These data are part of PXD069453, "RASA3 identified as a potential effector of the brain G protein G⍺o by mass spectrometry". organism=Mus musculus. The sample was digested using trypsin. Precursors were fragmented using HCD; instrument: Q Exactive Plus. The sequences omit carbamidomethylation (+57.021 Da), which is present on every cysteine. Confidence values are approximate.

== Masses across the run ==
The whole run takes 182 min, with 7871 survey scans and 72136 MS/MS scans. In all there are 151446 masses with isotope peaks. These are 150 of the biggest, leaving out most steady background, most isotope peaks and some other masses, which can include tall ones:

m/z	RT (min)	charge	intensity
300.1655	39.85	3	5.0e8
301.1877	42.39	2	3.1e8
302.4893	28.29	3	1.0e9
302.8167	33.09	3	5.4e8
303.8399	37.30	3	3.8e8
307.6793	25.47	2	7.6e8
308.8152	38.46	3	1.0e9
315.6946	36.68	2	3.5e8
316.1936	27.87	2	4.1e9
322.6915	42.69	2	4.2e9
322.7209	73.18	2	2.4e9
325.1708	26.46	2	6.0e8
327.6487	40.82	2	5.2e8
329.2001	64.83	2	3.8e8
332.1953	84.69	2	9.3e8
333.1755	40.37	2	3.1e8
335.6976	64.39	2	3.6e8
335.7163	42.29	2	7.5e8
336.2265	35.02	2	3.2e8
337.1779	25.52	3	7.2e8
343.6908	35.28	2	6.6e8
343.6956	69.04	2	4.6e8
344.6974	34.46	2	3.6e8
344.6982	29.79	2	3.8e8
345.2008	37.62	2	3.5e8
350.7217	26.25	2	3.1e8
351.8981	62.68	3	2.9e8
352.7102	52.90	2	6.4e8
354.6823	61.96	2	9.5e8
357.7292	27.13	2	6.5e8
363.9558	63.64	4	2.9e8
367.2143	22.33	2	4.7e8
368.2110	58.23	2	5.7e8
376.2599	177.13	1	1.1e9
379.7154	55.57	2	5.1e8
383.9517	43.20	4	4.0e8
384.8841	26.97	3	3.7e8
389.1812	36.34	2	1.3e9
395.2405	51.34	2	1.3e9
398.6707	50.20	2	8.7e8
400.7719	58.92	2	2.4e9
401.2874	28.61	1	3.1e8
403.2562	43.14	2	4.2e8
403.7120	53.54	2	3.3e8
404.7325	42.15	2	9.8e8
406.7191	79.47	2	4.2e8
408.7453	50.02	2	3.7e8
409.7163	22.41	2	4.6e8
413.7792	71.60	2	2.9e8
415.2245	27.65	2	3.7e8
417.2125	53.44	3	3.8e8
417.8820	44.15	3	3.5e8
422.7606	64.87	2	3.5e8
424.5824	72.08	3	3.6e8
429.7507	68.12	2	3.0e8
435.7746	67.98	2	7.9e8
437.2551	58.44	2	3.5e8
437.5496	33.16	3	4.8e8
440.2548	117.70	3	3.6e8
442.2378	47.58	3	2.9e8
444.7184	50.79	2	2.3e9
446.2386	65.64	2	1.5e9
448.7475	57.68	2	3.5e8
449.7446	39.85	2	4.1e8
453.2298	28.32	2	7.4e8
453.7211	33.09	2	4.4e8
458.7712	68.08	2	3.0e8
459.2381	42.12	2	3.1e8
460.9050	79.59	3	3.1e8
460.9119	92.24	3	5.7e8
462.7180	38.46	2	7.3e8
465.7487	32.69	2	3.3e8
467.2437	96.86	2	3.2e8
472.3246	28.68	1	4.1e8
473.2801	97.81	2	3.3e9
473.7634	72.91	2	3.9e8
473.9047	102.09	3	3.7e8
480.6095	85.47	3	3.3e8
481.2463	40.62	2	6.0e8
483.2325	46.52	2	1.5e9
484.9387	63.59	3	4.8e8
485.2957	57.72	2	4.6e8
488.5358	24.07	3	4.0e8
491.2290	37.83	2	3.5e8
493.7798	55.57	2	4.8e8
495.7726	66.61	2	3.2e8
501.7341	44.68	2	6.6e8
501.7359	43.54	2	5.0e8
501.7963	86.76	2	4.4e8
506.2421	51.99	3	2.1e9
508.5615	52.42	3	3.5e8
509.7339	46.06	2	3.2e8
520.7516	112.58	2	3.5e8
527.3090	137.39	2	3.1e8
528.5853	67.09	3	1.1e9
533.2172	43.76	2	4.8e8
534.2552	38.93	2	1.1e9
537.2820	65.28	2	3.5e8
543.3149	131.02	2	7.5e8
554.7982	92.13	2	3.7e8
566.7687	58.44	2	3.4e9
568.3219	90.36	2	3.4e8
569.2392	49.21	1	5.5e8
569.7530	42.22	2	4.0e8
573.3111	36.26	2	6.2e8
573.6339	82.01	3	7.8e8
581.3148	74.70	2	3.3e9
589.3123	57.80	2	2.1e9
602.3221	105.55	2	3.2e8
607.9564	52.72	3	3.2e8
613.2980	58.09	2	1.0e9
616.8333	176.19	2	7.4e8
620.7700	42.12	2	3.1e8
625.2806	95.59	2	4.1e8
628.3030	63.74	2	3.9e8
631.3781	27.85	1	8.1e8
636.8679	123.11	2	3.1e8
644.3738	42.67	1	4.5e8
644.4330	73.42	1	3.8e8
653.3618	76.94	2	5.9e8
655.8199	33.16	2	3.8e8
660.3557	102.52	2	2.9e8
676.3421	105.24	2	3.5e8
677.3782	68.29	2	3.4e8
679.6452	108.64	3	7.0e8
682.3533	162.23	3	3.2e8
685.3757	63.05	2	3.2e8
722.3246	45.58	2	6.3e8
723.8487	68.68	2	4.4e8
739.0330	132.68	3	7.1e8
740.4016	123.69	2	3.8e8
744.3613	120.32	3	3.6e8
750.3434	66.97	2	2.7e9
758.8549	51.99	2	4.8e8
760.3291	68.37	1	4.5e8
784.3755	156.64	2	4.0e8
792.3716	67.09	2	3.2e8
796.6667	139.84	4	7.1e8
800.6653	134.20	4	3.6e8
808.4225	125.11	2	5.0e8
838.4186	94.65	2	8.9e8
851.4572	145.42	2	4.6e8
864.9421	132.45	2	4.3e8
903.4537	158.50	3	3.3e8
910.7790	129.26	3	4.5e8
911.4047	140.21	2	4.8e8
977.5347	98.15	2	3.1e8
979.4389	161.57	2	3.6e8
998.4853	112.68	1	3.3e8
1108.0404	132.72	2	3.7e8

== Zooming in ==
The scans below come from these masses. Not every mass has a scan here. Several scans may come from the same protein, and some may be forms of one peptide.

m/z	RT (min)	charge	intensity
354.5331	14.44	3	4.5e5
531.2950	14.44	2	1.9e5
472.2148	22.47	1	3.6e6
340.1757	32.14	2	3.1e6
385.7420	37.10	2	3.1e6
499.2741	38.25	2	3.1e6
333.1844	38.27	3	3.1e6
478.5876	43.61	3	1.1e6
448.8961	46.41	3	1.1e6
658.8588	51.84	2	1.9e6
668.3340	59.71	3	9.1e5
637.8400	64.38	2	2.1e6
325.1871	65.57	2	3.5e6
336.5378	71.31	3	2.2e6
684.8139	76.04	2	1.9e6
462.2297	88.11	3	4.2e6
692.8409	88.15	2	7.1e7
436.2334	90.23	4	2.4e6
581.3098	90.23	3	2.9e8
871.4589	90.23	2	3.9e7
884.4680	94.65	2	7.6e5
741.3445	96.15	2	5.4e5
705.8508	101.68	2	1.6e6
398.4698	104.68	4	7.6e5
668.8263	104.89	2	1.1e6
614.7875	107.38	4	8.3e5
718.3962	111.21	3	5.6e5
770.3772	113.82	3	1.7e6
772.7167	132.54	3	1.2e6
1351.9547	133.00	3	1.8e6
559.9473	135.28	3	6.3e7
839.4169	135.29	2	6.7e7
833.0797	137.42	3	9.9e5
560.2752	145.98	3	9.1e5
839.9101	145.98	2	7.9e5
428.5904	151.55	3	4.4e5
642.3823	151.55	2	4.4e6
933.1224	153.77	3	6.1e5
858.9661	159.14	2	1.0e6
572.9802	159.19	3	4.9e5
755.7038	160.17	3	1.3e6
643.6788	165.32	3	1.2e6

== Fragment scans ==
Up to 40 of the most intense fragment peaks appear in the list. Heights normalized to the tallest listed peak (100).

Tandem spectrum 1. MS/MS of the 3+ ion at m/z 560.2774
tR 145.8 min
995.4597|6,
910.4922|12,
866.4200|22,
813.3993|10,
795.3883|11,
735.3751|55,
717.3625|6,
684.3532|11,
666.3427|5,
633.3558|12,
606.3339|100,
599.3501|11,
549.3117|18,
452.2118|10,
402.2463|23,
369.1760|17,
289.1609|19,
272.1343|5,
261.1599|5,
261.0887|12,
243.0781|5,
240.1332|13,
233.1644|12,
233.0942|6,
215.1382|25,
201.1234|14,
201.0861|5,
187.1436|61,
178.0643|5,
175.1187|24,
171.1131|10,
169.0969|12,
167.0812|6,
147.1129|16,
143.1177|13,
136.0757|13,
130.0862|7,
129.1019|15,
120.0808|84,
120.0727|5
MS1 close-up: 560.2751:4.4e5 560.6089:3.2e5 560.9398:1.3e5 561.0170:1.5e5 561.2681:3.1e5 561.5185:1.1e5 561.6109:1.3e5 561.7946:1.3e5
Fragment matches: 175.1187: y1 +R, 289.1609: y2 +N, 402.2463: y3 +L, 549.3117: y4 +F, 606.3339: y5 +G, 735.3751: y6 +E, 866.4200: y7 +M, 995.4597: y8 +Q[Deamidated], 215.1382: b2 +TL, 684.3532: b7, 813.3993: b8 +Q[Deamidated], 272.1343: y2-NH3, 717.3625: y6-H2O, 666.3427: b7-H2O, 795.3883: b8-H2O, 187.1436: a2, 169.0969: int(PA), 201.0861: int(AQ[Deamidated]), 233.0942: int(Q[Deamidated]M-CO), 233.1644: int(FL-CO), 240.1332: int(PAA), 261.0887: int(Q[Deamidated]M), 261.1599: int(FL), 369.1760: int(PAAQ[Deamidated]), 120.0808: immonium F
What it could be: {"TLETPAAQ[Deamidated]MEGFLNR": "high"}

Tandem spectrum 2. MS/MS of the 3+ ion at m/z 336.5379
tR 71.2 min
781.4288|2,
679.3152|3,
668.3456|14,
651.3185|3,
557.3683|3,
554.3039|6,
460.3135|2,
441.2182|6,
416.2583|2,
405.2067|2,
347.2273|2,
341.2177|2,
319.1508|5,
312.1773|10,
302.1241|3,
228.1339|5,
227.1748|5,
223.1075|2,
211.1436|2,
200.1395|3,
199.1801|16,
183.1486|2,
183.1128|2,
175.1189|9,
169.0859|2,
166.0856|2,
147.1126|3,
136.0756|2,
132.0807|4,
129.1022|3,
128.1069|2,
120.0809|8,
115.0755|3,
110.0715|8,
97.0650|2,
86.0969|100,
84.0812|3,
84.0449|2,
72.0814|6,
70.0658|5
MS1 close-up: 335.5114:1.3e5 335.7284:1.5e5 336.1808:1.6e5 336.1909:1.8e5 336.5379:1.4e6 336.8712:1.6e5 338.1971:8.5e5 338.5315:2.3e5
Fragment matches: 175.1189: y1 +R, 312.1773: y2 +H, 441.2182: y3 +E, 554.3039: y4 +I, 668.3456: y5 +N, 781.4288: y6 +L, 227.1748: b2 +IL, 651.3185: y5-NH3, 199.1801: a2, 200.1395: int(LN-CO), 228.1339: int(LN), 341.2177: int(LLN), 84.0449: immonium E-H2O, 86.0969: immonium L/I, 110.0715: immonium H
What it could be: {"ILLNIEHR": "high"}

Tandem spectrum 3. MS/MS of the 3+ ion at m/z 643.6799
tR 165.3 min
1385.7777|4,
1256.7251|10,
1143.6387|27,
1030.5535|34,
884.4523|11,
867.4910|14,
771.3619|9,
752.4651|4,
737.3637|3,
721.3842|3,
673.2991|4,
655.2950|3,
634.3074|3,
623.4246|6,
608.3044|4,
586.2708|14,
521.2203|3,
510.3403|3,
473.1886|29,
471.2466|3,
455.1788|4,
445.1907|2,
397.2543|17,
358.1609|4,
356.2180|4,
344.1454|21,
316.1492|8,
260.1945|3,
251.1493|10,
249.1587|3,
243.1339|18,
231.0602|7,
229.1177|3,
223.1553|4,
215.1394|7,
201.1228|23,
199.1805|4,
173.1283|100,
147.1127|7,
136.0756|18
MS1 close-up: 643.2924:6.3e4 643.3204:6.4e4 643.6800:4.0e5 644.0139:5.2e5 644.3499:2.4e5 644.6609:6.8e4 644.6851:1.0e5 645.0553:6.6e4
Fragment matches: 147.1127: y1 +K, 260.1945: y2 +I, 397.2543: y3 +H, 510.3403: y4 +L, 623.4246: y5 +L, 752.4651: y6 +E, 867.4910: y7 +D, 1030.5535: y8 +Y, 1143.6387: y9 +I, 1256.7251: y10 +I, 1385.7777: y11 +E, 201.1228: b2 +TV, 316.1492: b3 +D, 673.2991: b6 +DLE, 655.2950: b6-H2O, 173.1283: a2, 215.1394: int(LE-CO), 223.1553: int(LH-CO), 229.1177: int(DL), 231.0602: int(DD), 243.1339: int(LE), 251.1493: int(LH), 344.1454: int(DDL), 356.2180: int(LEI), 358.1609: int(DLE), 471.2466: int(DLEI), 473.1886: int(DDLE), 521.2203: int(IYDE), 136.0756: immonium Y
What it could be: {"TVDDLEIIYDELLHIK": "high"}

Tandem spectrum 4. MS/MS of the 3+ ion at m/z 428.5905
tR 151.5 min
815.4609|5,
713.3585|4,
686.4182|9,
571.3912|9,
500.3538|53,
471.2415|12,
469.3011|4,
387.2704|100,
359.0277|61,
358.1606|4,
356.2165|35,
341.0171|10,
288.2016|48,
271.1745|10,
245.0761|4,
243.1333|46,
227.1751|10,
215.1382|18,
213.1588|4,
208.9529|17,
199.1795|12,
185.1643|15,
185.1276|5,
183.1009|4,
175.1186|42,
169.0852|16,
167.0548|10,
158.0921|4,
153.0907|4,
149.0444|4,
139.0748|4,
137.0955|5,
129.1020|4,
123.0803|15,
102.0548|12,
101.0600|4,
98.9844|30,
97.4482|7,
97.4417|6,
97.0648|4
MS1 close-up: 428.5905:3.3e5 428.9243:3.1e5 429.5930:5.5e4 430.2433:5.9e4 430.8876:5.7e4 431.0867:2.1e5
Fragment matches: 175.1186: y1 +R, 288.2016: y2 +L, 387.2704: y3 +V, 500.3538: y4 +L, 571.3912: y5 +A, 686.4182: y6 +D, 815.4609: y7 +E, 243.1333: b2 +IE, 356.2165: b3 +L, 469.3011: b4 +L, 158.0921: y1-NH3, 271.1745: y2-NH3, 215.1382: a2, 185.1276: int(AL), 185.1643: int(LV-CO), 199.1795: int(LL-CO), 213.1588: int(LV), 227.1751: int(LL), 245.0761: int(ED), 358.1606: int(LED), 471.2415: int(LLED), 102.0548: immonium E
What it could be: {"IELLEDALVLR": "high"}

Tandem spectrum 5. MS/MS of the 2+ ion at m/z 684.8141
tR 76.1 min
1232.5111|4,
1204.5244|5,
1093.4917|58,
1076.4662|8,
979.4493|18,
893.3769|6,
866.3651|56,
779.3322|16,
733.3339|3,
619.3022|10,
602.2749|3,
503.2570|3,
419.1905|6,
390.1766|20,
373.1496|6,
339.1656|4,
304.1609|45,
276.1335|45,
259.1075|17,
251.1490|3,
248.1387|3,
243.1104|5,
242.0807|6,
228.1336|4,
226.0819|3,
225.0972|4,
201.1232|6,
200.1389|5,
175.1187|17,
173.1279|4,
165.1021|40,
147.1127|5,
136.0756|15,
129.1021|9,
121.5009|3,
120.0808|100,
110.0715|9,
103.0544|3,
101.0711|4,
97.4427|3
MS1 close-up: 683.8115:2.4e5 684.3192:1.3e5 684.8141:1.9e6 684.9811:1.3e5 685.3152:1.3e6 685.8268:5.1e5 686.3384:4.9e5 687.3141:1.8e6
Fragment matches: 175.1187: y1 +R, 304.1609: y2 +E, 419.1905: y3 +D, 619.3022: y5 +SL, 779.3322: y6 +C, 866.3651: y7 +S, 979.4493: y8 +L, 1093.4917: y9 +N, 276.1335: b2 +FQ, 390.1766: b3 +N, 503.2570: b4 +L, 602.2749: y5-NH3, 1076.4662: y9-NH3, 1204.5244: y10-NH3, 259.1075: b2-NH3, 373.1496: b3-NH3, 248.1387: a2, 173.1279: int(LS-CO), 200.1389: int(NL-CO), 201.1232: int(LS), 228.1336: int(NL), 243.1104: int(QN), 101.0711: immonium Q, 120.0808: immonium F
What it could be: {"FQNLSCSLDER": "high"}

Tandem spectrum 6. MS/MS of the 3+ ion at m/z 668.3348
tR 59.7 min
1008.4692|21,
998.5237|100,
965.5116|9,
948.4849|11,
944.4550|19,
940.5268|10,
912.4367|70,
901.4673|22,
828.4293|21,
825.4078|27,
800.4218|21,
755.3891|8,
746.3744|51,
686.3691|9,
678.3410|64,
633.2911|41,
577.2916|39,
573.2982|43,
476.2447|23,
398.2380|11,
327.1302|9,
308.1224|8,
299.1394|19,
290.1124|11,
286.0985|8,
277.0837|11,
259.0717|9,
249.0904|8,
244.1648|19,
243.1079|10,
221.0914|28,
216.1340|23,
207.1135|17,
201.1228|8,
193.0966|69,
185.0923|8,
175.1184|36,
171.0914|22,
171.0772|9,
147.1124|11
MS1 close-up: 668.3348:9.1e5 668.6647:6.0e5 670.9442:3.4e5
Fragment matches: 175.1184: y1 +R, 476.2447: y4 +ETA, 573.2982: y5 +P, 800.4218: y8 +GGL, 901.4673: y9 +T, 998.5237: y10 +P, 686.3691: y14^2, 277.0837: b2 +M[Oxidation]E, 259.0717: b2-H2O, 327.1302: b3-CH4SO, 249.0904: a2
What it could be: {"M[Oxidation]ENQLSASKPTGGLPETAR": "fairly high"}

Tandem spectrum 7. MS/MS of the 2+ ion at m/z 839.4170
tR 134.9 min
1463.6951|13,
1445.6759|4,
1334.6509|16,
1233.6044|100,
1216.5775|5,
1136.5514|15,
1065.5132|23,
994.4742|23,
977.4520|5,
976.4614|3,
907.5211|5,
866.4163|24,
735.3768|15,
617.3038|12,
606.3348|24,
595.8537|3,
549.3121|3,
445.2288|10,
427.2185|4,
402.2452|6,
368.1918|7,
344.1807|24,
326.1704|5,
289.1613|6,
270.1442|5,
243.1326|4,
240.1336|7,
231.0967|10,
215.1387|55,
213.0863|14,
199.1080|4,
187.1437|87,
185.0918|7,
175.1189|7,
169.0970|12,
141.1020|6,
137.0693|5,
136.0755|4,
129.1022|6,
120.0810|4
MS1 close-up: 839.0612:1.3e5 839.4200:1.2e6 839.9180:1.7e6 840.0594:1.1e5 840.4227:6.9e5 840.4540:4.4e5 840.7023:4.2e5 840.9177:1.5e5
Against scan 1, the neutral mass is about 0.99 Da lighter. The peaks in common include scan 1's b2, y1, y2, y3, y4, y5, y6 and y7. Shifted by that mass: scan 1's y8 to 994.4742.
Fragment matches: 175.1189: y1 +R, 289.1613: y2 +N, 402.2452: y3 +L, 549.3121: y4 +F, 606.3348: y5 +G, 735.3768: y6 +E, 866.4163: y7 +M, 994.4742: y8 +Q, 1065.5132: y9 +A, 1136.5514: y10 +A, 1233.6044: y11 +P, 617.3038: y11^2, 1334.6509: y12 +T, 1463.6951: y13 +E, 215.1387: b2 +TL, 344.1807: b3 +E, 445.2288: b4 +T, 976.4614: y8-H2O, 977.4520: y8-NH3, 1216.5775: y11-NH3, 1445.6759: y13-H2O, 326.1704: b3-H2O, 427.2185: b4-H2O, 187.1437: a2, 141.1020: int(PA-CO), 169.0970: int(PA), 199.1080: int(TP), 213.0863: int(ET-H2O), 231.0967: int(ET), 240.1336: int(PAA), 243.1326: int(LE), 270.1442: int(TPA), 368.1918: int(PAAQ), 120.0810: immonium F
What it could be: {"TLETPAAQMEGFLNR": "high"}

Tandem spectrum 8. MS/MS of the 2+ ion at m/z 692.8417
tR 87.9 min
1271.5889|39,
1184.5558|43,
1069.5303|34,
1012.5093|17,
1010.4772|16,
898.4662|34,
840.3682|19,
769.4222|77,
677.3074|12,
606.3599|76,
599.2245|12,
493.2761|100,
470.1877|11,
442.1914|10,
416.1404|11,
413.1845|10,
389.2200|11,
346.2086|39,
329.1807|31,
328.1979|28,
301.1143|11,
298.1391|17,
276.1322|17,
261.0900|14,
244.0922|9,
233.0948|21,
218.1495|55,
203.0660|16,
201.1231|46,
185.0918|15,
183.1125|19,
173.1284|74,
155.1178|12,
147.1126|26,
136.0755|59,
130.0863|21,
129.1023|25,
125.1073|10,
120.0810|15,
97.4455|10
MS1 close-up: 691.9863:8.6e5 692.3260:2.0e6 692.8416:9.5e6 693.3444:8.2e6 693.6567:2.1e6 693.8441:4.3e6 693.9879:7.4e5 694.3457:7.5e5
Fragment matches: 147.1126: y1 +K, 218.1495: y2 +A, 346.2086: y3 +Q, 493.2761: y4 +F, 606.3599: y5 +L, 769.4222: y6 +Y, 898.4662: y7 +E, 1012.5093: y8 +N, 1069.5303: y9 +G, 1184.5558: y10 +D, 1271.5889: y11 +S, 201.1231: b2 +LS, 129.1023: y1-H2O, 130.0863: y1-NH3, 328.1979: y3-H2O, 329.1807: y3-NH3, 183.1125: b2-H2O, 298.1391: b3-H2O, 470.1877: b5-NH3, 599.2245: b6-NH3, 173.1284: a2, 203.0660: int(SD), 244.0922: int(NE), 276.1322: int(FQ), 301.1143: int(GNE), 389.2200: int(LFQ), 416.1404: int(DGNE), 120.0810: immonium F, 136.0755: immonium Y
What it could be: {"LSDGNEYLFQAK": "high"}

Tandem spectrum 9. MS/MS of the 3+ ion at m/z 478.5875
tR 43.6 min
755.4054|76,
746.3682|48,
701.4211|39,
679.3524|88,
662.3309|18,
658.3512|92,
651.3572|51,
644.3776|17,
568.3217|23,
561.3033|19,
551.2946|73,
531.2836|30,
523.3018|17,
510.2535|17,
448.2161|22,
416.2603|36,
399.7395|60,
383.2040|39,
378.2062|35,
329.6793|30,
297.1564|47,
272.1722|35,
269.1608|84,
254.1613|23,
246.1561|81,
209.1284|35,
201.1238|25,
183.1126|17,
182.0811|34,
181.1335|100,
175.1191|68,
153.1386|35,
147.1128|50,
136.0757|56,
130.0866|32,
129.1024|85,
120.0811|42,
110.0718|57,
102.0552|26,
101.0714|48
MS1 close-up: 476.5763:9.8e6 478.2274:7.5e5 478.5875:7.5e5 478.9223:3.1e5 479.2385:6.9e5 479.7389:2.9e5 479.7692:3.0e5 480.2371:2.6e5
Fragment matches: 175.1191: y1 +R, 246.1561: y2 +A, 448.2161: y4 +SD, 561.3033: y5 +I, 658.3512: y6 +P, 329.6793: y6^2, 755.4054: y7 +P, 378.2062: y7^2, 254.1613: b2 +RP, 383.2040: b3 +E, 551.2946: b5 +PA, 679.3524: b6 +Q, 662.3309: b6-NH3, 523.3018: a5, 651.3572: a6, 297.1564: int(PAQ), 510.2535: int(PPISD), 101.0714: immonium Q, 102.0552: immonium E
What it could be: {"RPEPAQPPISDAR": "high"}

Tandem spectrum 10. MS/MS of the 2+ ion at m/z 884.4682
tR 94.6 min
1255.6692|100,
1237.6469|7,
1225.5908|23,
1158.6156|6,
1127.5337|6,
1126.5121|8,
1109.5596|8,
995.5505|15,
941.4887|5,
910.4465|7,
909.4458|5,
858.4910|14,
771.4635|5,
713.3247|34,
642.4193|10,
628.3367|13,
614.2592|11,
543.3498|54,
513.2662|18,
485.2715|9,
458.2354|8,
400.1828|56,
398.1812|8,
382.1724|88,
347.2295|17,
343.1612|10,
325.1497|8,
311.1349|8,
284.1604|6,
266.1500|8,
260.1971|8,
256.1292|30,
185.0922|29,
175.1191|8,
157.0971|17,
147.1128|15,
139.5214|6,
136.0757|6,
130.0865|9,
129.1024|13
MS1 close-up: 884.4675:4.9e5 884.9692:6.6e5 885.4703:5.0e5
Fragment matches: 147.1128: y1 +K, 260.1971: y2 +L, 347.2295: y3 +S, 543.3498: y5 +PV, 642.4193: y6 +V, 771.4635: y7 +E, 858.4910: y8 +S, 995.5505: y9 +H, 1158.6156: y10 +Y, 1255.6692: y11 +P, 628.3367: y11^2, 185.0922: b2 +[Delta:H(2)C(2)]-SA, 256.1292: b3 +A, 343.1612: b4 +S, 400.1828: b5 +G, 513.2662: b6 +I, 910.4465: b9 +PYH, 1126.5121: b11 +SE, 1225.5908: b12 +V, 129.1024: y1-H2O, 130.0865: y1-NH3, 1237.6469: y11-H2O, 325.1497: b4-H2O, 382.1724: b5-H2O, 157.0971: a2, 485.2715: a6, 266.1500: int(PVS-H2O), 284.1604: int(PVS), 398.1812: int(PYH), 614.2592: int(PYHSE), 713.3247: int(PYHSEV), 136.0757: immonium Y
What it could be: {"[Delta:H(2)C(2)]-SAASGIPYHSEVPVSLK": "fairly high"}

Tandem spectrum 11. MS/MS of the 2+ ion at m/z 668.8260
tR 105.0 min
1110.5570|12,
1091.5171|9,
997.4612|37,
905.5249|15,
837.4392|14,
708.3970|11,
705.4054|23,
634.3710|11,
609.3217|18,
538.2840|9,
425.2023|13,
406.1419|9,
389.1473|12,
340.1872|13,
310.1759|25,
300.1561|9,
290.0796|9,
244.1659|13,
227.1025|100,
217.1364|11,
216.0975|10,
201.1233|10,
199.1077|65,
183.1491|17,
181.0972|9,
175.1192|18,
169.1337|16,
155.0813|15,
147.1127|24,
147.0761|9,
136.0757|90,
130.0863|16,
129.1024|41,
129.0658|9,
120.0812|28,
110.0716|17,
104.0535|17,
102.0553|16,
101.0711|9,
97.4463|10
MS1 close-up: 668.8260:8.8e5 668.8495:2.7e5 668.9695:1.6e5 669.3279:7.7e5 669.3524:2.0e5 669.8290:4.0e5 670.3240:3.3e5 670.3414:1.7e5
Fragment matches: 147.1127: y1 +K, 310.1759: y2 +Y, 425.2023: y3 +D, 538.2840: y4 +L, 609.3217: y5 +A, 708.3970: y6 +V, 837.4392: y7 +E, 997.4612: y8 +C, 1110.5570: y9 +I, 227.1025: b2 +[Delta:H(2)C(2)]-EA, 340.1872: b3 +I, 129.1024: y1-H2O, 130.0863: y1-NH3, 199.1077: a2, 290.0796: int(CE), 300.1561: int(EVA), 389.1473: int(CEV), 102.0553: immonium E, 136.0757: immonium Y
What it could be: {"[Delta:H(2)C(2)]-EAICEVALDYK": "fairly high"}

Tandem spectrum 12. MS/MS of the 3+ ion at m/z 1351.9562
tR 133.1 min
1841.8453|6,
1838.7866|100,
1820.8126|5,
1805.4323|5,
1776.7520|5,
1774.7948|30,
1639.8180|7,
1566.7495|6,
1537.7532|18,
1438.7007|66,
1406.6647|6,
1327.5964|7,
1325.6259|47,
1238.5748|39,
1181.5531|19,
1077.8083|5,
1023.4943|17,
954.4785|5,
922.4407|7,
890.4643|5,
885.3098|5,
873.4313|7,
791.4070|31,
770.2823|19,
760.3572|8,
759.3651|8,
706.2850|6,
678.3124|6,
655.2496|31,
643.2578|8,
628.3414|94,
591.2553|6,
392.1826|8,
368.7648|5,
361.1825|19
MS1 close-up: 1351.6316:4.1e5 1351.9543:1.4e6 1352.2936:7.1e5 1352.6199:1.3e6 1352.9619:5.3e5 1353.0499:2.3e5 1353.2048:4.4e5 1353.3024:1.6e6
Fragment matches: nothing assigned
What it could be: not identified

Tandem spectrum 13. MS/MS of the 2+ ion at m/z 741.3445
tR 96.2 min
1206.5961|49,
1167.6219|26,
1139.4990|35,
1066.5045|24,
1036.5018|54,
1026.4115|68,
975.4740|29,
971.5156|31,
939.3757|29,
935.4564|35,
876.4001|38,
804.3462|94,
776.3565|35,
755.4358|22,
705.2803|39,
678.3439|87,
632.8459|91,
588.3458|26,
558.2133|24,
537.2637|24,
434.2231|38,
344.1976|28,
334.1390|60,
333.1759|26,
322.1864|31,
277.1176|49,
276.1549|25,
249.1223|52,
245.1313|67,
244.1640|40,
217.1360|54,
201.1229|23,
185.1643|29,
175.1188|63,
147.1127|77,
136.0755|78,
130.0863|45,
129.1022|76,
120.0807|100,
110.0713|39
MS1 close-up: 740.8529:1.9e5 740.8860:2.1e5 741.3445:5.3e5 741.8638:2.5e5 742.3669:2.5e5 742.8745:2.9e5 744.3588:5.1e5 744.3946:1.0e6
Fragment matches: nothing assigned
What it could be: unassigned

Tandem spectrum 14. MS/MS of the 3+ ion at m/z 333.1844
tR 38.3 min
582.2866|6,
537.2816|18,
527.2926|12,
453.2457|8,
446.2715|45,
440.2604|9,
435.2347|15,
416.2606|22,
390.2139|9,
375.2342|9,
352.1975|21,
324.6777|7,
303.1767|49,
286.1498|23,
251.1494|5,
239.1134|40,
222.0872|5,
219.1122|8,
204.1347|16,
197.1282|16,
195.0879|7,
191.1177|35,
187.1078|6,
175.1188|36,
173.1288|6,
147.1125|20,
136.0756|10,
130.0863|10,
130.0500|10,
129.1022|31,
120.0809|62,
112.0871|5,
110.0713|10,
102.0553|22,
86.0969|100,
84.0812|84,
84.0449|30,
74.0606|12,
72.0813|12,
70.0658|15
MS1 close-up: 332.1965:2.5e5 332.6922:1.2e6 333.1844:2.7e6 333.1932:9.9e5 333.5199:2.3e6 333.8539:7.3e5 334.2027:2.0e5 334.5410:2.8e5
Fragment matches: 175.1188: y1 +R, 303.1767: y2 +Q, 416.2606: y3 +L, 239.1134: b2 +TH, 352.1975: b3 +L, 453.2457: b4 +T, 582.2866: b5 +E, 286.1498: y2-NH3, 527.2926: y4-H2O, 435.2347: b4-H2O, 74.0606: a1, 251.1494: int(HL), 84.0449: immonium E-H2O, 86.0969: immonium L/I, 102.0553: immonium E, 110.0713: immonium H, 112.0871: immonium R-NH3
What it could be: {"THLTELQR": "high"}

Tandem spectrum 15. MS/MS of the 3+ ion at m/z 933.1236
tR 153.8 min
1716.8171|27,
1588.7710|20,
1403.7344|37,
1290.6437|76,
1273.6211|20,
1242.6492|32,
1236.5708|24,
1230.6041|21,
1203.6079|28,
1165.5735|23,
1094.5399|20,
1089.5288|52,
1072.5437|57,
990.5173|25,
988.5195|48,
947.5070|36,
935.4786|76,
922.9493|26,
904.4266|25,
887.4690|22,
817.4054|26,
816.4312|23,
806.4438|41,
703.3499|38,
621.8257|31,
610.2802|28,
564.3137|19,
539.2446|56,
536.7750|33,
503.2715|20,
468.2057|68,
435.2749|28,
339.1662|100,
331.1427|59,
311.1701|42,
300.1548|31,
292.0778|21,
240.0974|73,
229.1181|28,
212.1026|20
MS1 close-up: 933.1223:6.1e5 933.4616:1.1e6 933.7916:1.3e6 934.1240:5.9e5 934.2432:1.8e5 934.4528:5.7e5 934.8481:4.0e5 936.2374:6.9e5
Fragment matches: 435.2749: y3 +FIR, 564.3137: y4 +E, 806.4438: y6 +EL, 935.4786: y7 +E, 1072.5437: y8 +H, 536.7750: y8^2, 1242.6492: y10 +GL, 621.8257: y10^2, 1716.8171: y14, 922.9493: y15^2 +K, 1094.5399: y18^2 +ETI, 1165.5735: y20^2 +AA, 240.0974: b2 +[Gln->pyro-Glu]-QQ, 339.1662: b3 +V, 468.2057: b4 +E, 539.2446: b5 +A, 610.2802: b6 +A, 212.1026: a2, 311.1701: a3, 229.1181: int(VE), 300.1548: int(VEA)
What it could be: {"[Gln->pyro-Glu]-QQVEAAETIKEETDGLHEELEFIR": "high"}

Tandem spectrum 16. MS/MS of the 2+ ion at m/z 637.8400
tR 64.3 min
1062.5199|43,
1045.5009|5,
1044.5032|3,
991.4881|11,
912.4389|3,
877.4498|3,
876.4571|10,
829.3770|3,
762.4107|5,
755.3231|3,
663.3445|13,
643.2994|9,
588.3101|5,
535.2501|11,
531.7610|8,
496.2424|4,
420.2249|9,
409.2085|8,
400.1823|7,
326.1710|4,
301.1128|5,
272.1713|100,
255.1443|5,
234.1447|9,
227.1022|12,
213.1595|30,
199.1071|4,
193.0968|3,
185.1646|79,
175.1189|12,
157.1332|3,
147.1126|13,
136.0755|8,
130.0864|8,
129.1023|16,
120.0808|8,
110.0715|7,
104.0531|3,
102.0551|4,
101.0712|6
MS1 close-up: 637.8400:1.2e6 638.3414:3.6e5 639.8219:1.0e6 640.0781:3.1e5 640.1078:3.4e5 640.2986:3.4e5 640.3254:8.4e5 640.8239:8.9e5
Fragment matches: 147.1126: y1 +K, 234.1447: y2 +S, 420.2249: y3 +W, 535.2501: y4 +D, 663.3445: y5 +K, 762.4107: y6 +V, 876.4571: y7 +N, 991.4881: y8 +D, 496.2424: y8^2, 1062.5199: y9 +A, 531.7610: y9^2, 588.3101: y10^2 +I, 213.1595: b2 +VI, 129.1023: y1-H2O, 130.0864: y1-NH3, 1044.5032: y9-H2O, 1045.5009: y9-NH3, 185.1646: a2, 301.1128: int(ADN), 400.1823: int(ADNV)
What it could be: {"VIADNVKDWSK": "high"}

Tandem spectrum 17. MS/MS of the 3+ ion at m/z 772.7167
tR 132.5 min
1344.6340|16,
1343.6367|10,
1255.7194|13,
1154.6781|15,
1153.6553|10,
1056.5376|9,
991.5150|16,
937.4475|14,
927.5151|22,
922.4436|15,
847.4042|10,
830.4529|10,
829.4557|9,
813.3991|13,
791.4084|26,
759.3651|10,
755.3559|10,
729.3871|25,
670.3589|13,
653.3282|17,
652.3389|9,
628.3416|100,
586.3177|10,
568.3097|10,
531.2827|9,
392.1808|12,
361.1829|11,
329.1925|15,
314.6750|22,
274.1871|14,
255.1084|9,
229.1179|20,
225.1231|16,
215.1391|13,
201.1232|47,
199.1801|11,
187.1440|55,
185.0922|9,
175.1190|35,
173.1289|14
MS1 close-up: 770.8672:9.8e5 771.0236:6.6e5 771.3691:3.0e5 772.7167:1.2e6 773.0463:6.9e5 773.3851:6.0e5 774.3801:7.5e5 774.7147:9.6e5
Fragment matches: nothing assigned
What it could be: unassigned

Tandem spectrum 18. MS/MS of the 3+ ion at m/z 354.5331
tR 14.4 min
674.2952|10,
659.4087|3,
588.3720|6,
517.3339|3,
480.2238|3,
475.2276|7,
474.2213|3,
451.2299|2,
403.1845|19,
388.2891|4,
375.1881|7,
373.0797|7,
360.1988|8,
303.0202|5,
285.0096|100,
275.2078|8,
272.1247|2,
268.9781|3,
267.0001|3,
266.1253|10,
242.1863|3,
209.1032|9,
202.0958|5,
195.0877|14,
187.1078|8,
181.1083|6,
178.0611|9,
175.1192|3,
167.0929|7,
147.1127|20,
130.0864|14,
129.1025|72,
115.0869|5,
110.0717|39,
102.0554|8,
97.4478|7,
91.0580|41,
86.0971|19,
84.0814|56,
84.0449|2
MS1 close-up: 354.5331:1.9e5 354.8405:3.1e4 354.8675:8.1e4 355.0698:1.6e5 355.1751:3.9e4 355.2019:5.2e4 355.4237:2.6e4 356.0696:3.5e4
Fragment matches: 147.1127: y1 +K, 275.2078: y2 +K, 388.2891: y3 +I, 517.3339: y4 +E, 588.3720: y5 +A, 659.4087: y6 +A, 195.0877: b2 +GH, 266.1253: b3 +A, 403.1845: b4 +H, 202.0958: b4^2, 474.2213: b5 +A, 674.2952: b7 +AE, 129.1025: y1-H2O, 130.0864: y1-NH3, 167.0929: a2, 375.1881: a4, 272.1247: int(AAE), 84.0449: immonium E-H2O, 84.0814: immonium K-NH3, 86.0971: immonium L/I, 102.0554: immonium E, 110.0717: immonium H
What it could be: {"GHAHAAEIKK": "high"}

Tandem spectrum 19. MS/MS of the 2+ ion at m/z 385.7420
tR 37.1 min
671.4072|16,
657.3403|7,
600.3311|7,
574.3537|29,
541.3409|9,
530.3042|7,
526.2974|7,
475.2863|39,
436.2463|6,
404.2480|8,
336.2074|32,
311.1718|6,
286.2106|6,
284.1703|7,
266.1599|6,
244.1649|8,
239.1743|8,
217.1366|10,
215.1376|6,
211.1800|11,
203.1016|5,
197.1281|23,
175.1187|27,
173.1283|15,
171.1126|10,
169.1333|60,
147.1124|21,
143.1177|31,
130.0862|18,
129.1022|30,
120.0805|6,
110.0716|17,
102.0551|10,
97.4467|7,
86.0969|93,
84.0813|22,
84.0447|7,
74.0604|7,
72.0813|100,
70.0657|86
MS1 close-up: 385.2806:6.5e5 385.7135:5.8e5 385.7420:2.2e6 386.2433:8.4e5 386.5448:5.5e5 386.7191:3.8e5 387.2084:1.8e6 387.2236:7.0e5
Fragment matches: 147.1124: y1 +K, 404.2480: y4 +ASV, 475.2863: y5 +A, 574.3537: y6 +V, 671.4072: y7 +P, 336.2074: y7^2, 197.1281: b2 +VP, 129.1022: y1-H2O, 130.0862: y1-NH3, 169.1333: a2, 143.1177: int(VA-CO), 171.1126: int(VA), 70.0657: immonium P, 72.0813: immonium V, 84.0813: immonium K-NH3
What it could be: {"VPVAASVK": "high"}

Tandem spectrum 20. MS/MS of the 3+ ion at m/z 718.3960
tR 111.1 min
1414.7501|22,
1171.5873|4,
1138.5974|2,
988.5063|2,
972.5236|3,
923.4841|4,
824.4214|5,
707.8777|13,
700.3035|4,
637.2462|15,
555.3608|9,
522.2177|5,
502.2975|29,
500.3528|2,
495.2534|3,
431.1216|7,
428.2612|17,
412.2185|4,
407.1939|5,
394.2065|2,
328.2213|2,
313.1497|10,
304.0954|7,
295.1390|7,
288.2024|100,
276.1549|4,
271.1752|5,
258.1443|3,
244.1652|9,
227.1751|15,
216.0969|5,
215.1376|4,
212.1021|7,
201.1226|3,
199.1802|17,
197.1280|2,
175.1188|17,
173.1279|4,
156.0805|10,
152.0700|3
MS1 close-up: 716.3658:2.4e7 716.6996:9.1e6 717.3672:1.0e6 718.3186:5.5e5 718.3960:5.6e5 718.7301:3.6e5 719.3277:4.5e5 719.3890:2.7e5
Fragment matches: 244.1652: y2 +PK, 972.5236: y8, 1414.7501: y12, 707.8777: y12^2, 227.1751: b2 +II, 328.2213: b3 +T, 199.1802: a2, 295.1390: int(TPN-H2O), 313.1497: int(TPN), 412.2185: int(PNTV)
What it could be: {"IITPNTVPMLTPRPYSQPK": "fairly high"}

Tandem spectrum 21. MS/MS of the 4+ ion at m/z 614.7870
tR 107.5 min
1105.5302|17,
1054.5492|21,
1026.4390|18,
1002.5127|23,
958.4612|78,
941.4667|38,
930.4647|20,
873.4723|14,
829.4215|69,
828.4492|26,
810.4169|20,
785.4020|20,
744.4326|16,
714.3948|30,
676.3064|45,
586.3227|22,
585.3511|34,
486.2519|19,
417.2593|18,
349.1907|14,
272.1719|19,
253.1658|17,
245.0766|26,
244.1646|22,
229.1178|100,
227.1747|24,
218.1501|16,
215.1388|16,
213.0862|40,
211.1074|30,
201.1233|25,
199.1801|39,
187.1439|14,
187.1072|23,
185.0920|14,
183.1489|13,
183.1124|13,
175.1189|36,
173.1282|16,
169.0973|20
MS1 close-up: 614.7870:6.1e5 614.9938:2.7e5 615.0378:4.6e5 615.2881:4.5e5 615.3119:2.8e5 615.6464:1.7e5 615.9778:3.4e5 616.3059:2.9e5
Fragment matches: 218.1501: y2 +AK, 349.1907: y3 +M, 486.2519: y4 +H, 1026.4390: y9, 676.3064: y12^2 +PDL, 417.2593: b3 +LRF, 585.3511: b5 +PA, 714.3948: b6 +E, 829.4215: b7 +D, 958.4612: b8 +E, 1105.5302: b9 +F, 201.1233: y2-NH3, 253.1658: b2-NH3, 930.4647: a8
What it could be: {"LRFPAEDEFPDLSSHNN[Deamidated]HMAK": "low", "LRFPAEDEFPDLSSHN[Deamidated]NHMAK": "low"}
The doubt is over which residue is modified.

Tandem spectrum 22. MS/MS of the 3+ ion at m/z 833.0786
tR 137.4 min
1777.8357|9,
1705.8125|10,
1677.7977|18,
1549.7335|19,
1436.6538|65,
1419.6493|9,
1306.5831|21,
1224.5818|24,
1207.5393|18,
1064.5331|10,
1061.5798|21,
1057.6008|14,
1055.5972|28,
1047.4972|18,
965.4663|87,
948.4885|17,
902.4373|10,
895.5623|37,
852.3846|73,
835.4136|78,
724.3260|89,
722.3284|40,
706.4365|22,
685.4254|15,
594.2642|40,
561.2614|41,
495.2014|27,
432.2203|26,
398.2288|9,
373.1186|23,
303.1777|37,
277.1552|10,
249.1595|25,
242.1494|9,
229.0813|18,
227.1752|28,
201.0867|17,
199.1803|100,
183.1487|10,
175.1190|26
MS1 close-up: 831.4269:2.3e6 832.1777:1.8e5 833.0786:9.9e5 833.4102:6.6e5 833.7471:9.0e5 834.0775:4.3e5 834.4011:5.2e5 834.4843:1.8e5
Fragment matches: 175.1190: y1 +R, 303.1777: y2 +Q, 432.2203: y3 +E, 561.2614: y4 +E, 724.3260: y5 +Y, 852.3846: y6 +Q, 965.4663: y7 +L, 1064.5331: y8 +V, 1436.6538: y11 +PDC, 1549.7335: y12 +L, 1677.7977: y13 +Q, 227.1752: b2 +LI, 948.4885: b8, 1061.5798: b9 +L, 1207.5393: y9-NH3, 199.1803: a2, 242.1494: int(QL), 373.1186: int(PDC), 495.2014: int(PMEH), 722.3284: int(PMEHVQ)
What it could be: {"LIPMEHVQLPDCVLQYEEQR": "high"}

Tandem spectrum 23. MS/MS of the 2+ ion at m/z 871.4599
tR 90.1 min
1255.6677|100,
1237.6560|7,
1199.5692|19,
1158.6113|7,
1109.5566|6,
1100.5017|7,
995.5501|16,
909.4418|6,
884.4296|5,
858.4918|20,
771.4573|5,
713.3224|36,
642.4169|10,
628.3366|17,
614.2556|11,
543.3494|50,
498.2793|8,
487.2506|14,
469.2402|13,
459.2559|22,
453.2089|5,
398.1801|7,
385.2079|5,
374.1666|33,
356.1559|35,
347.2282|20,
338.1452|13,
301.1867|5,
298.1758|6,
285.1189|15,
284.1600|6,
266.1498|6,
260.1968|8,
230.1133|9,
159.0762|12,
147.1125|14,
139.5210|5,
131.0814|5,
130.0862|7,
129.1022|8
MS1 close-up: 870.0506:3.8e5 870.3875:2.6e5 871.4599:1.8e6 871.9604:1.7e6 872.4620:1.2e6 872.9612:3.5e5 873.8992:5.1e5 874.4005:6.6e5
Relative to scan 10, this peptide measures about 26.02 Da lighter. Shared peaks include that scan's y5, y6, y7, y8, y9, y10, y11 and y11^2. Shifted by that mass: scan 10's b2 to 159.0762, b3 to 230.1133, b5 to 374.1666, b6 to 487.2506, b9 to 884.4296.
Fragment matches: 147.1125: y1 +K, 260.1968: y2 +L, 347.2282: y3 +S, 543.3494: y5 +PV, 642.4169: y6 +V, 771.4573: y7 +E, 858.4918: y8 +S, 995.5501: y9 +H, 498.2793: y9^2, 1158.6113: y10 +Y, 1255.6677: y11 +P, 628.3366: y11^2, 159.0762: b2 +SA, 230.1133: b3 +A, 374.1666: b5 +SG, 487.2506: b6 +I, 884.4296: b9 +PYH, 1100.5017: b11 +SE, 1199.5692: b12 +V, 129.1022: y1-H2O, 130.0862: y1-NH3, 1237.6560: y11-H2O, 356.1559: b5-H2O, 469.2402: b6-H2O, 131.0814: a2, 459.2559: a6, 266.1498: int(PVS-H2O), 284.1600: int(PVS), 398.1801: int(PYH), 453.2089: int(HSEV), 614.2556: int(PYHSE), 713.3224: int(PYHSEV)
What it could be: {"SAASGIPYHSEVPVSLK": "high"}

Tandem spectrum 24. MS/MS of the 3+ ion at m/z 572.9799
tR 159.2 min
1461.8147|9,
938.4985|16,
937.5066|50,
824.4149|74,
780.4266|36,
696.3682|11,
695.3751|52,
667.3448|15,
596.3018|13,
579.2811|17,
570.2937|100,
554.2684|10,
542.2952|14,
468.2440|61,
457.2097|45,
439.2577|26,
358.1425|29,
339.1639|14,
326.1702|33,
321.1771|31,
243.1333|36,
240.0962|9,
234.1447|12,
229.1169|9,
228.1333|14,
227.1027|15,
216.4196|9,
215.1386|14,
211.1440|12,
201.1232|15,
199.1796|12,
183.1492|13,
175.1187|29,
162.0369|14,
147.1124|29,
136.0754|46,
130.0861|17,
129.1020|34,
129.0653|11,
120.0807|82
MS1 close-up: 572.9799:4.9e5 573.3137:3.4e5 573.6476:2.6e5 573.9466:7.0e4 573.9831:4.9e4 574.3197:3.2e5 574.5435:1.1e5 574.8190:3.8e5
Fragment matches: 147.1124: y1 +K, 234.1447: y2 +S, 321.1771: y3 +S, 468.2440: y4 +F, 596.3018: y5 +Q, 695.3751: y6 +V, 824.4149: y7 +E, 937.5066: y8 +L, 358.1425: b3 +MPE, 457.2097: b4 +V, 570.2937: b5 +I, 667.3448: b6 +P, 780.4266: b7 +I, 129.1020: y1-H2O, 130.0861: y1-NH3, 579.2811: y5-NH3, 542.2952: a5, 183.1492: int(IP-CO), 201.1232: int(EV-CO), 211.1440: int(IP), 215.1386: int(LE-CO), 227.1027: int(PE), 228.1333: int(VQ), 229.1169: int(EV), 243.1333: int(LE), 326.1702: int(PEV), 120.0807: immonium F
What it could be: {"MPEVIPILEVQFSSK": "high"}

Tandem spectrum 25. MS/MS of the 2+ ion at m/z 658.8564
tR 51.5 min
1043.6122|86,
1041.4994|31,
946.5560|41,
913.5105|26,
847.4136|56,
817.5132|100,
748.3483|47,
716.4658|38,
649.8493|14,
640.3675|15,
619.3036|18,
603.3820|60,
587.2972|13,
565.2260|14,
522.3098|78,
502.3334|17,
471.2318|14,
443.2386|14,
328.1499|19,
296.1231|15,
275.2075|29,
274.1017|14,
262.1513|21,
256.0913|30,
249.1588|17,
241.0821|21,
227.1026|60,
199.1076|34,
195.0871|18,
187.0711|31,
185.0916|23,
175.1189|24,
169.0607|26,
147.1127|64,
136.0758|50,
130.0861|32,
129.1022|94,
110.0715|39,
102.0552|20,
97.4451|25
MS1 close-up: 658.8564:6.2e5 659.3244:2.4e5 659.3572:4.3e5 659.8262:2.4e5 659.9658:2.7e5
Fragment matches: 147.1127: y1 +K, 275.2075: y2 +K, 502.3334: y4 +NL, 603.3820: y5 +T, 716.4658: y6 +L, 817.5132: y7 +T, 946.5560: y8 +E, 1043.6122: y9 +P, 522.3098: y9^2, 187.0711: b2 +EG, 274.1017: b3 +S, 129.1022: y1-H2O, 130.0861: y1-NH3, 169.0607: b2-H2O, 256.0913: b3-H2O, 102.0552: a1, 649.8493: prec-H2O^2, 185.0916: int(SP), 199.1076: int(PE-CO), 227.1026: int(PE), 328.1499: int(PET)
What it could be: {"EGSPETLTNLKK": "high"}

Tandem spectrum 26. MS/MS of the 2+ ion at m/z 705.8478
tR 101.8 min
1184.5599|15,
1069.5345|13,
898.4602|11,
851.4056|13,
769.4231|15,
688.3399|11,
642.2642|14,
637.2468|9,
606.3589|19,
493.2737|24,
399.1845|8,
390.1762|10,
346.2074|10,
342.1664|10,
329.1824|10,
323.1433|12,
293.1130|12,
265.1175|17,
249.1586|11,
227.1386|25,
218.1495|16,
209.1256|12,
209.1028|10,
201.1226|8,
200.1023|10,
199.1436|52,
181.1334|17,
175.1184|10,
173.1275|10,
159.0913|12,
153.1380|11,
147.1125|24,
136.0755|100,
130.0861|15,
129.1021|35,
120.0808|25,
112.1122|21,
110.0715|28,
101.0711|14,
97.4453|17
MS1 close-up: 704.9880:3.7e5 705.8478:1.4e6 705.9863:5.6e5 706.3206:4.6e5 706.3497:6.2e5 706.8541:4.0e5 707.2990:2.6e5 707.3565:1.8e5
Compared with scan 8, this peptide measures about 26.01 Da heavier. Recurring here: that scan's y2, y3, y4, y5, y6, y7, y9 and y10. Moved by the same mass: that scan's b2 to 227.1386.
Fragment matches: 147.1125: y1 +K, 218.1495: y2 +A, 346.2074: y3 +Q, 493.2737: y4 +F, 606.3589: y5 +L, 769.4231: y6 +Y, 898.4602: y7 +E, 1069.5345: y9 +GN, 1184.5599: y10 +D, 227.1386: b2 +[Delta:H(2)C(2)]-LS, 342.1664: b3 +D, 399.1845: b4 +G, 642.2642: b6 +NE, 129.1021: y1-H2O, 130.0861: y1-NH3, 201.1226: y2-NH3, 329.1824: y3-NH3, 209.1256: b2-H2O, 112.1122: a1, 199.1436: a2, 200.1023: int(QA), 265.1175: int(EY-CO), 293.1130: int(EY), 101.0711: immonium Q, 120.0808: immonium F, 136.0755: immonium Y
What it could be: {"[Delta:H(2)C(2)]-LSDGNEYLFQAK": "fairly high"}

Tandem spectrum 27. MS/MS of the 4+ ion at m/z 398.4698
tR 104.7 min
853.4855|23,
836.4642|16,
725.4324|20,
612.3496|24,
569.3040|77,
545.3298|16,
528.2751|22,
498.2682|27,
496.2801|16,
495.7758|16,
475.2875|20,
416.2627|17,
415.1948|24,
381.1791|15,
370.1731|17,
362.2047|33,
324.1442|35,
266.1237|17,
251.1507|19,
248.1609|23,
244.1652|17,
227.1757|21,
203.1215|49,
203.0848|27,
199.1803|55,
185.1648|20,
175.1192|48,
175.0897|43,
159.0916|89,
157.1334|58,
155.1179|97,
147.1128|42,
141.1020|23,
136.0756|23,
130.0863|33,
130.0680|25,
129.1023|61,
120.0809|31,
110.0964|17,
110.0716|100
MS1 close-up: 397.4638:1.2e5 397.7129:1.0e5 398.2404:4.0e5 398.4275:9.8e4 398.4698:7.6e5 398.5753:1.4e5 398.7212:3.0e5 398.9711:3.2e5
Fragment matches: 147.1128: y1 +K, 248.1609: y2 +T, 362.2047: y3 +N, 475.2875: y4 +I, 612.3496: y5 +H, 725.4324: y6 +L, 853.4855: y7 +Q, 495.7758: y8^2 +H, 129.1023: y1-H2O, 130.0863: y1-NH3, 836.4642: y7-NH3, 203.1215: a2, 110.0716: immonium H, 159.0916: immonium W, 496.2801: y8^2+i
What it could be: {"VMALWHQLHINTK": "high"}

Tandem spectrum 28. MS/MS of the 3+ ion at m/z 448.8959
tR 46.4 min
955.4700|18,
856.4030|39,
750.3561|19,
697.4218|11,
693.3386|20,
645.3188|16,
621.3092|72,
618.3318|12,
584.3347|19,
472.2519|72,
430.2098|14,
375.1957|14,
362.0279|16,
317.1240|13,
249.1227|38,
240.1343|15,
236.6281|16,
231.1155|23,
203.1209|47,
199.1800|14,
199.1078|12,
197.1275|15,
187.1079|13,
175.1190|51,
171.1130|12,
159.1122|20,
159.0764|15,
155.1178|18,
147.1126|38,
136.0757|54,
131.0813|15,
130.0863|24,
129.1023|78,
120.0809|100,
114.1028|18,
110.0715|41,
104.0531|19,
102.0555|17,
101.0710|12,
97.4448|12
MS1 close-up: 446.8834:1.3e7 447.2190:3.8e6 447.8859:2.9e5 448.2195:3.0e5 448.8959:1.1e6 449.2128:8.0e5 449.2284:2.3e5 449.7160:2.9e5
Fragment matches: 175.1190: y1 +R, 375.1957: y3 +AE, 472.2519: y4 +P, 236.6281: y4^2, 645.3188: b6, 199.1078: b2-NH3, 856.4030: b8-NH3, 101.0710: immonium Q, 102.0555: immonium E
What it could be: {"KSQDSVLDPAER": "fairly high"}

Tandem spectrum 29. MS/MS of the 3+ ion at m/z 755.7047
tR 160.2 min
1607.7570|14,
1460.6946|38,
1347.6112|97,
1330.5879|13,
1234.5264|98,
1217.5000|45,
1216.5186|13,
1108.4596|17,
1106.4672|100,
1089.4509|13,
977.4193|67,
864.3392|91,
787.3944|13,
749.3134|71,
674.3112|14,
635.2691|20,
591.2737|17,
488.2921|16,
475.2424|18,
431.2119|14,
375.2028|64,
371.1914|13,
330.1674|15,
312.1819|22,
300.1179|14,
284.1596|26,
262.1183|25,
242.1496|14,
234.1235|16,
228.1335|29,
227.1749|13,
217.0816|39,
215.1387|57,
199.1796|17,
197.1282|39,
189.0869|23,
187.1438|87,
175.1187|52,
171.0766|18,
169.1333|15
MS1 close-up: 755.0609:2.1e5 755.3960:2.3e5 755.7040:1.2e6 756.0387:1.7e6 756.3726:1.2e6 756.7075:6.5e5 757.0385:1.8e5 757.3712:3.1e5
Fragment matches: 175.1187: y1 +R, 312.1819: y2 +H, 475.2424: y3 +Y, 635.2691: y4 +C, 749.3134: y5 +N, 864.3392: y6 +D, 977.4193: y7 +I, 1106.4672: y8 +E, 1234.5264: y9 +Q, 1347.6112: y10 +L, 674.3112: y10^2, 1460.6946: y11 +L, 1607.7570: y12 +F, 215.1387: b2 +LT, 431.2119: b4 +SE, 1089.4509: y8-NH3, 1216.5186: y9-H2O, 1217.5000: y9-NH3, 1330.5879: y10-NH3, 197.1282: b2-H2O, 284.1596: b3-H2O, 787.3944: b7-H2O, 187.1438: a2, 171.0766: int(TS-H2O), 189.0869: int(TS), 199.1796: int(LL-CO), 217.0816: int(SE), 227.1749: int(LL), 228.1335: int(LN), 234.1235: int(NF-CO), 242.1496: int(LQ), 262.1183: int(NF), 330.1674: int(SEL), 371.1914: int(LQE), 375.2028: int(LNF)
What it could be: {"LTSELNFLLQEIDNCYHR": "high"}

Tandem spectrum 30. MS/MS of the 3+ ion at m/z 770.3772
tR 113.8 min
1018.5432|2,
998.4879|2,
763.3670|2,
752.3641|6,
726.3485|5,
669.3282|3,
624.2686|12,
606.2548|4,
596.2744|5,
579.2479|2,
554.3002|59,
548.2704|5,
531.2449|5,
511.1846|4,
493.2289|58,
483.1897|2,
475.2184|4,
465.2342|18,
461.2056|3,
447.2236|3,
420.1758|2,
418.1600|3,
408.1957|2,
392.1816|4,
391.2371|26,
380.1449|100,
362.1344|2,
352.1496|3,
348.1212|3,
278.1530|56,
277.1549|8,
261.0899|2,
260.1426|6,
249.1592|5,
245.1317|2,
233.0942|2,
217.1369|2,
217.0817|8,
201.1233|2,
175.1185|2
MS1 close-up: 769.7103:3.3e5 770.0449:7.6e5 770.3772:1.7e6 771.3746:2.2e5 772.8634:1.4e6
Fragment matches: 1018.5432: y9, 261.0899: b2 +ME, 233.0942: a2, 348.1212: a3, 763.3670: prec-H2O^3
What it could be: {"MEDTAKDLQQQSEQLDSVLK with an M+3 precursor": "very low", "MEDTAKDLQ[Deamidated]QQSEQLDSVLK with an M+2 precursor": "very low", "MEDTAKDLQQ[Deamidated]QSEQLDSVLK with an M+2 precursor": "very low", "MEDTAKDLQQQ[Deamidated]SEQLDSVLK with an M+2 precursor": "very low"}
Either deamidation, or the instrument picked a heavier isotope.

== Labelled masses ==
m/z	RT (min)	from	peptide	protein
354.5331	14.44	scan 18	GHAHAAEIKK	Trio
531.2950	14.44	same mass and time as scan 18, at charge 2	GHAHAAEIKK	Trio
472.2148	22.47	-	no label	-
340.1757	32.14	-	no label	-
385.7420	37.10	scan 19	VPVAASVK	Rapgef4
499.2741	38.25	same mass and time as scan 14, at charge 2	THLTELQR	Ogdh
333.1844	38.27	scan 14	THLTELQR	Ogdh
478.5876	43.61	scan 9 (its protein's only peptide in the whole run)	RPEPAQPPISDAR	Wasf3 (rests on one peptide)
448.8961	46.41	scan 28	KSQDSVLDPAER	Macf1
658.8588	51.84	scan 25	EGSPETLTNLKK	Hacd3
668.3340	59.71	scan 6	M[Oxidation]ENQLSASKPTGGLPETAR	Macf1
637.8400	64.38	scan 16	VIADNVKDWSK	Tpi1
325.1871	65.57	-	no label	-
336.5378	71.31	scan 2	ILLNIEHR	Mtor
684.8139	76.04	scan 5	FQNLSCSLDER	Macf1
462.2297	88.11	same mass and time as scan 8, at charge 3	LSDGNEYLFQAK	Sptbn1
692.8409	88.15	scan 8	LSDGNEYLFQAK	Sptbn1
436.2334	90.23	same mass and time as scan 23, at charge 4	SAASGIPYHSEVPVSLK	Sptbn1
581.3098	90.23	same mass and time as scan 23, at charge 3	SAASGIPYHSEVPVSLK	Sptbn1
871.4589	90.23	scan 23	SAASGIPYHSEVPVSLK	Sptbn1
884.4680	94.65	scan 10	[Delta:H(2)C(2)]-SAASGIPYHSEVPVSLK	Sptbn1
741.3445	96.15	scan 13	no label	-
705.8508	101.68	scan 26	[Delta:H(2)C(2)]-LSDGNEYLFQAK	Sptbn1
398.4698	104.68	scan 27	VMALWHQLHINTK	Macf1
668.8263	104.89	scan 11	[Delta:H(2)C(2)]-EAICEVALDYK	Sptbn1
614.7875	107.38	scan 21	LRFPAEDEFPDLSSHNN[Deamidated]HMAK (site uncertain)	Ckb
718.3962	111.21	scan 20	IITPNTVPMLTPRPYSQPK	Limch1
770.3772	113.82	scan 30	MEDTAKDLQQQSEQLDSVLK with an M+3 precursor (only a guess)	Snap47, if the peptide is right
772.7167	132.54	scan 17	no label	-
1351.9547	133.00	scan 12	no label	-
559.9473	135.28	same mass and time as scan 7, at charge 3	TLETPAAQMEGFLNR	Sptbn1
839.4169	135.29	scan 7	TLETPAAQMEGFLNR	Sptbn1
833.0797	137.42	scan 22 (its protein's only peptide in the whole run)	LIPMEHVQLPDCVLQYEEQR	Atcay (rests on one peptide)
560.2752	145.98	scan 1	TLETPAAQ[Deamidated]MEGFLNR	Sptbn1
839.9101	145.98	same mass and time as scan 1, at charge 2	TLETPAAQ[Deamidated]MEGFLNR	Sptbn1
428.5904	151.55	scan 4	IELLEDALVLR	Snap47
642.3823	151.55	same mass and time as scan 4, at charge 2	IELLEDALVLR	Snap47
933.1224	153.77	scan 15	[Gln->pyro-Glu]-QQVEAAETIKEETDGLHEELEFIR	Macf1
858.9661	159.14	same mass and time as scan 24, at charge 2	MPEVIPILEVQFSSK	Snap47
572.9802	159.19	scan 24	MPEVIPILEVQFSSK	Snap47
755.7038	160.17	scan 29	LTSELNFLLQEIDNCYHR	Panx2
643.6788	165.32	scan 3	TVDDLEIIYDELLHIK	Rapgef4

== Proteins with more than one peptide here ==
- Scans 1, 7, 8, 10, 11, 23 and 26: 4 peptides of Spectrin beta chain, non-erythrocytic 1 (Sptbn1, Q62261). These scans cover residues 2191-2205, 2241-2268 and 2278-2289 of its 2363 residues.
- Scans 3 and 19: 2 peptides of Rap guanine nucleotide exchange factor 4 (Rapgef4, Q9EQZ6). These scans cover residues 340-355 and 686-693 of its 1011 residues.
- Scans 4 and 24: 2 peptides of Synaptosomal-associated protein 47 (Snap47, Q8R570). These scans cover residues 286-311 of its 413 residues. Scan 30 may belong here too.
- Scans 5, 6, 15, 27 and 28: 5 peptides of Microtubule-actin cross-linking factor 1, isoforms 1/2/3/4 (Macf1, Q9QXZ0). These scans cover residues 56-67, 943-955, 4055-4065, 5998-6021 and 6307-6325 of its 7354 residues.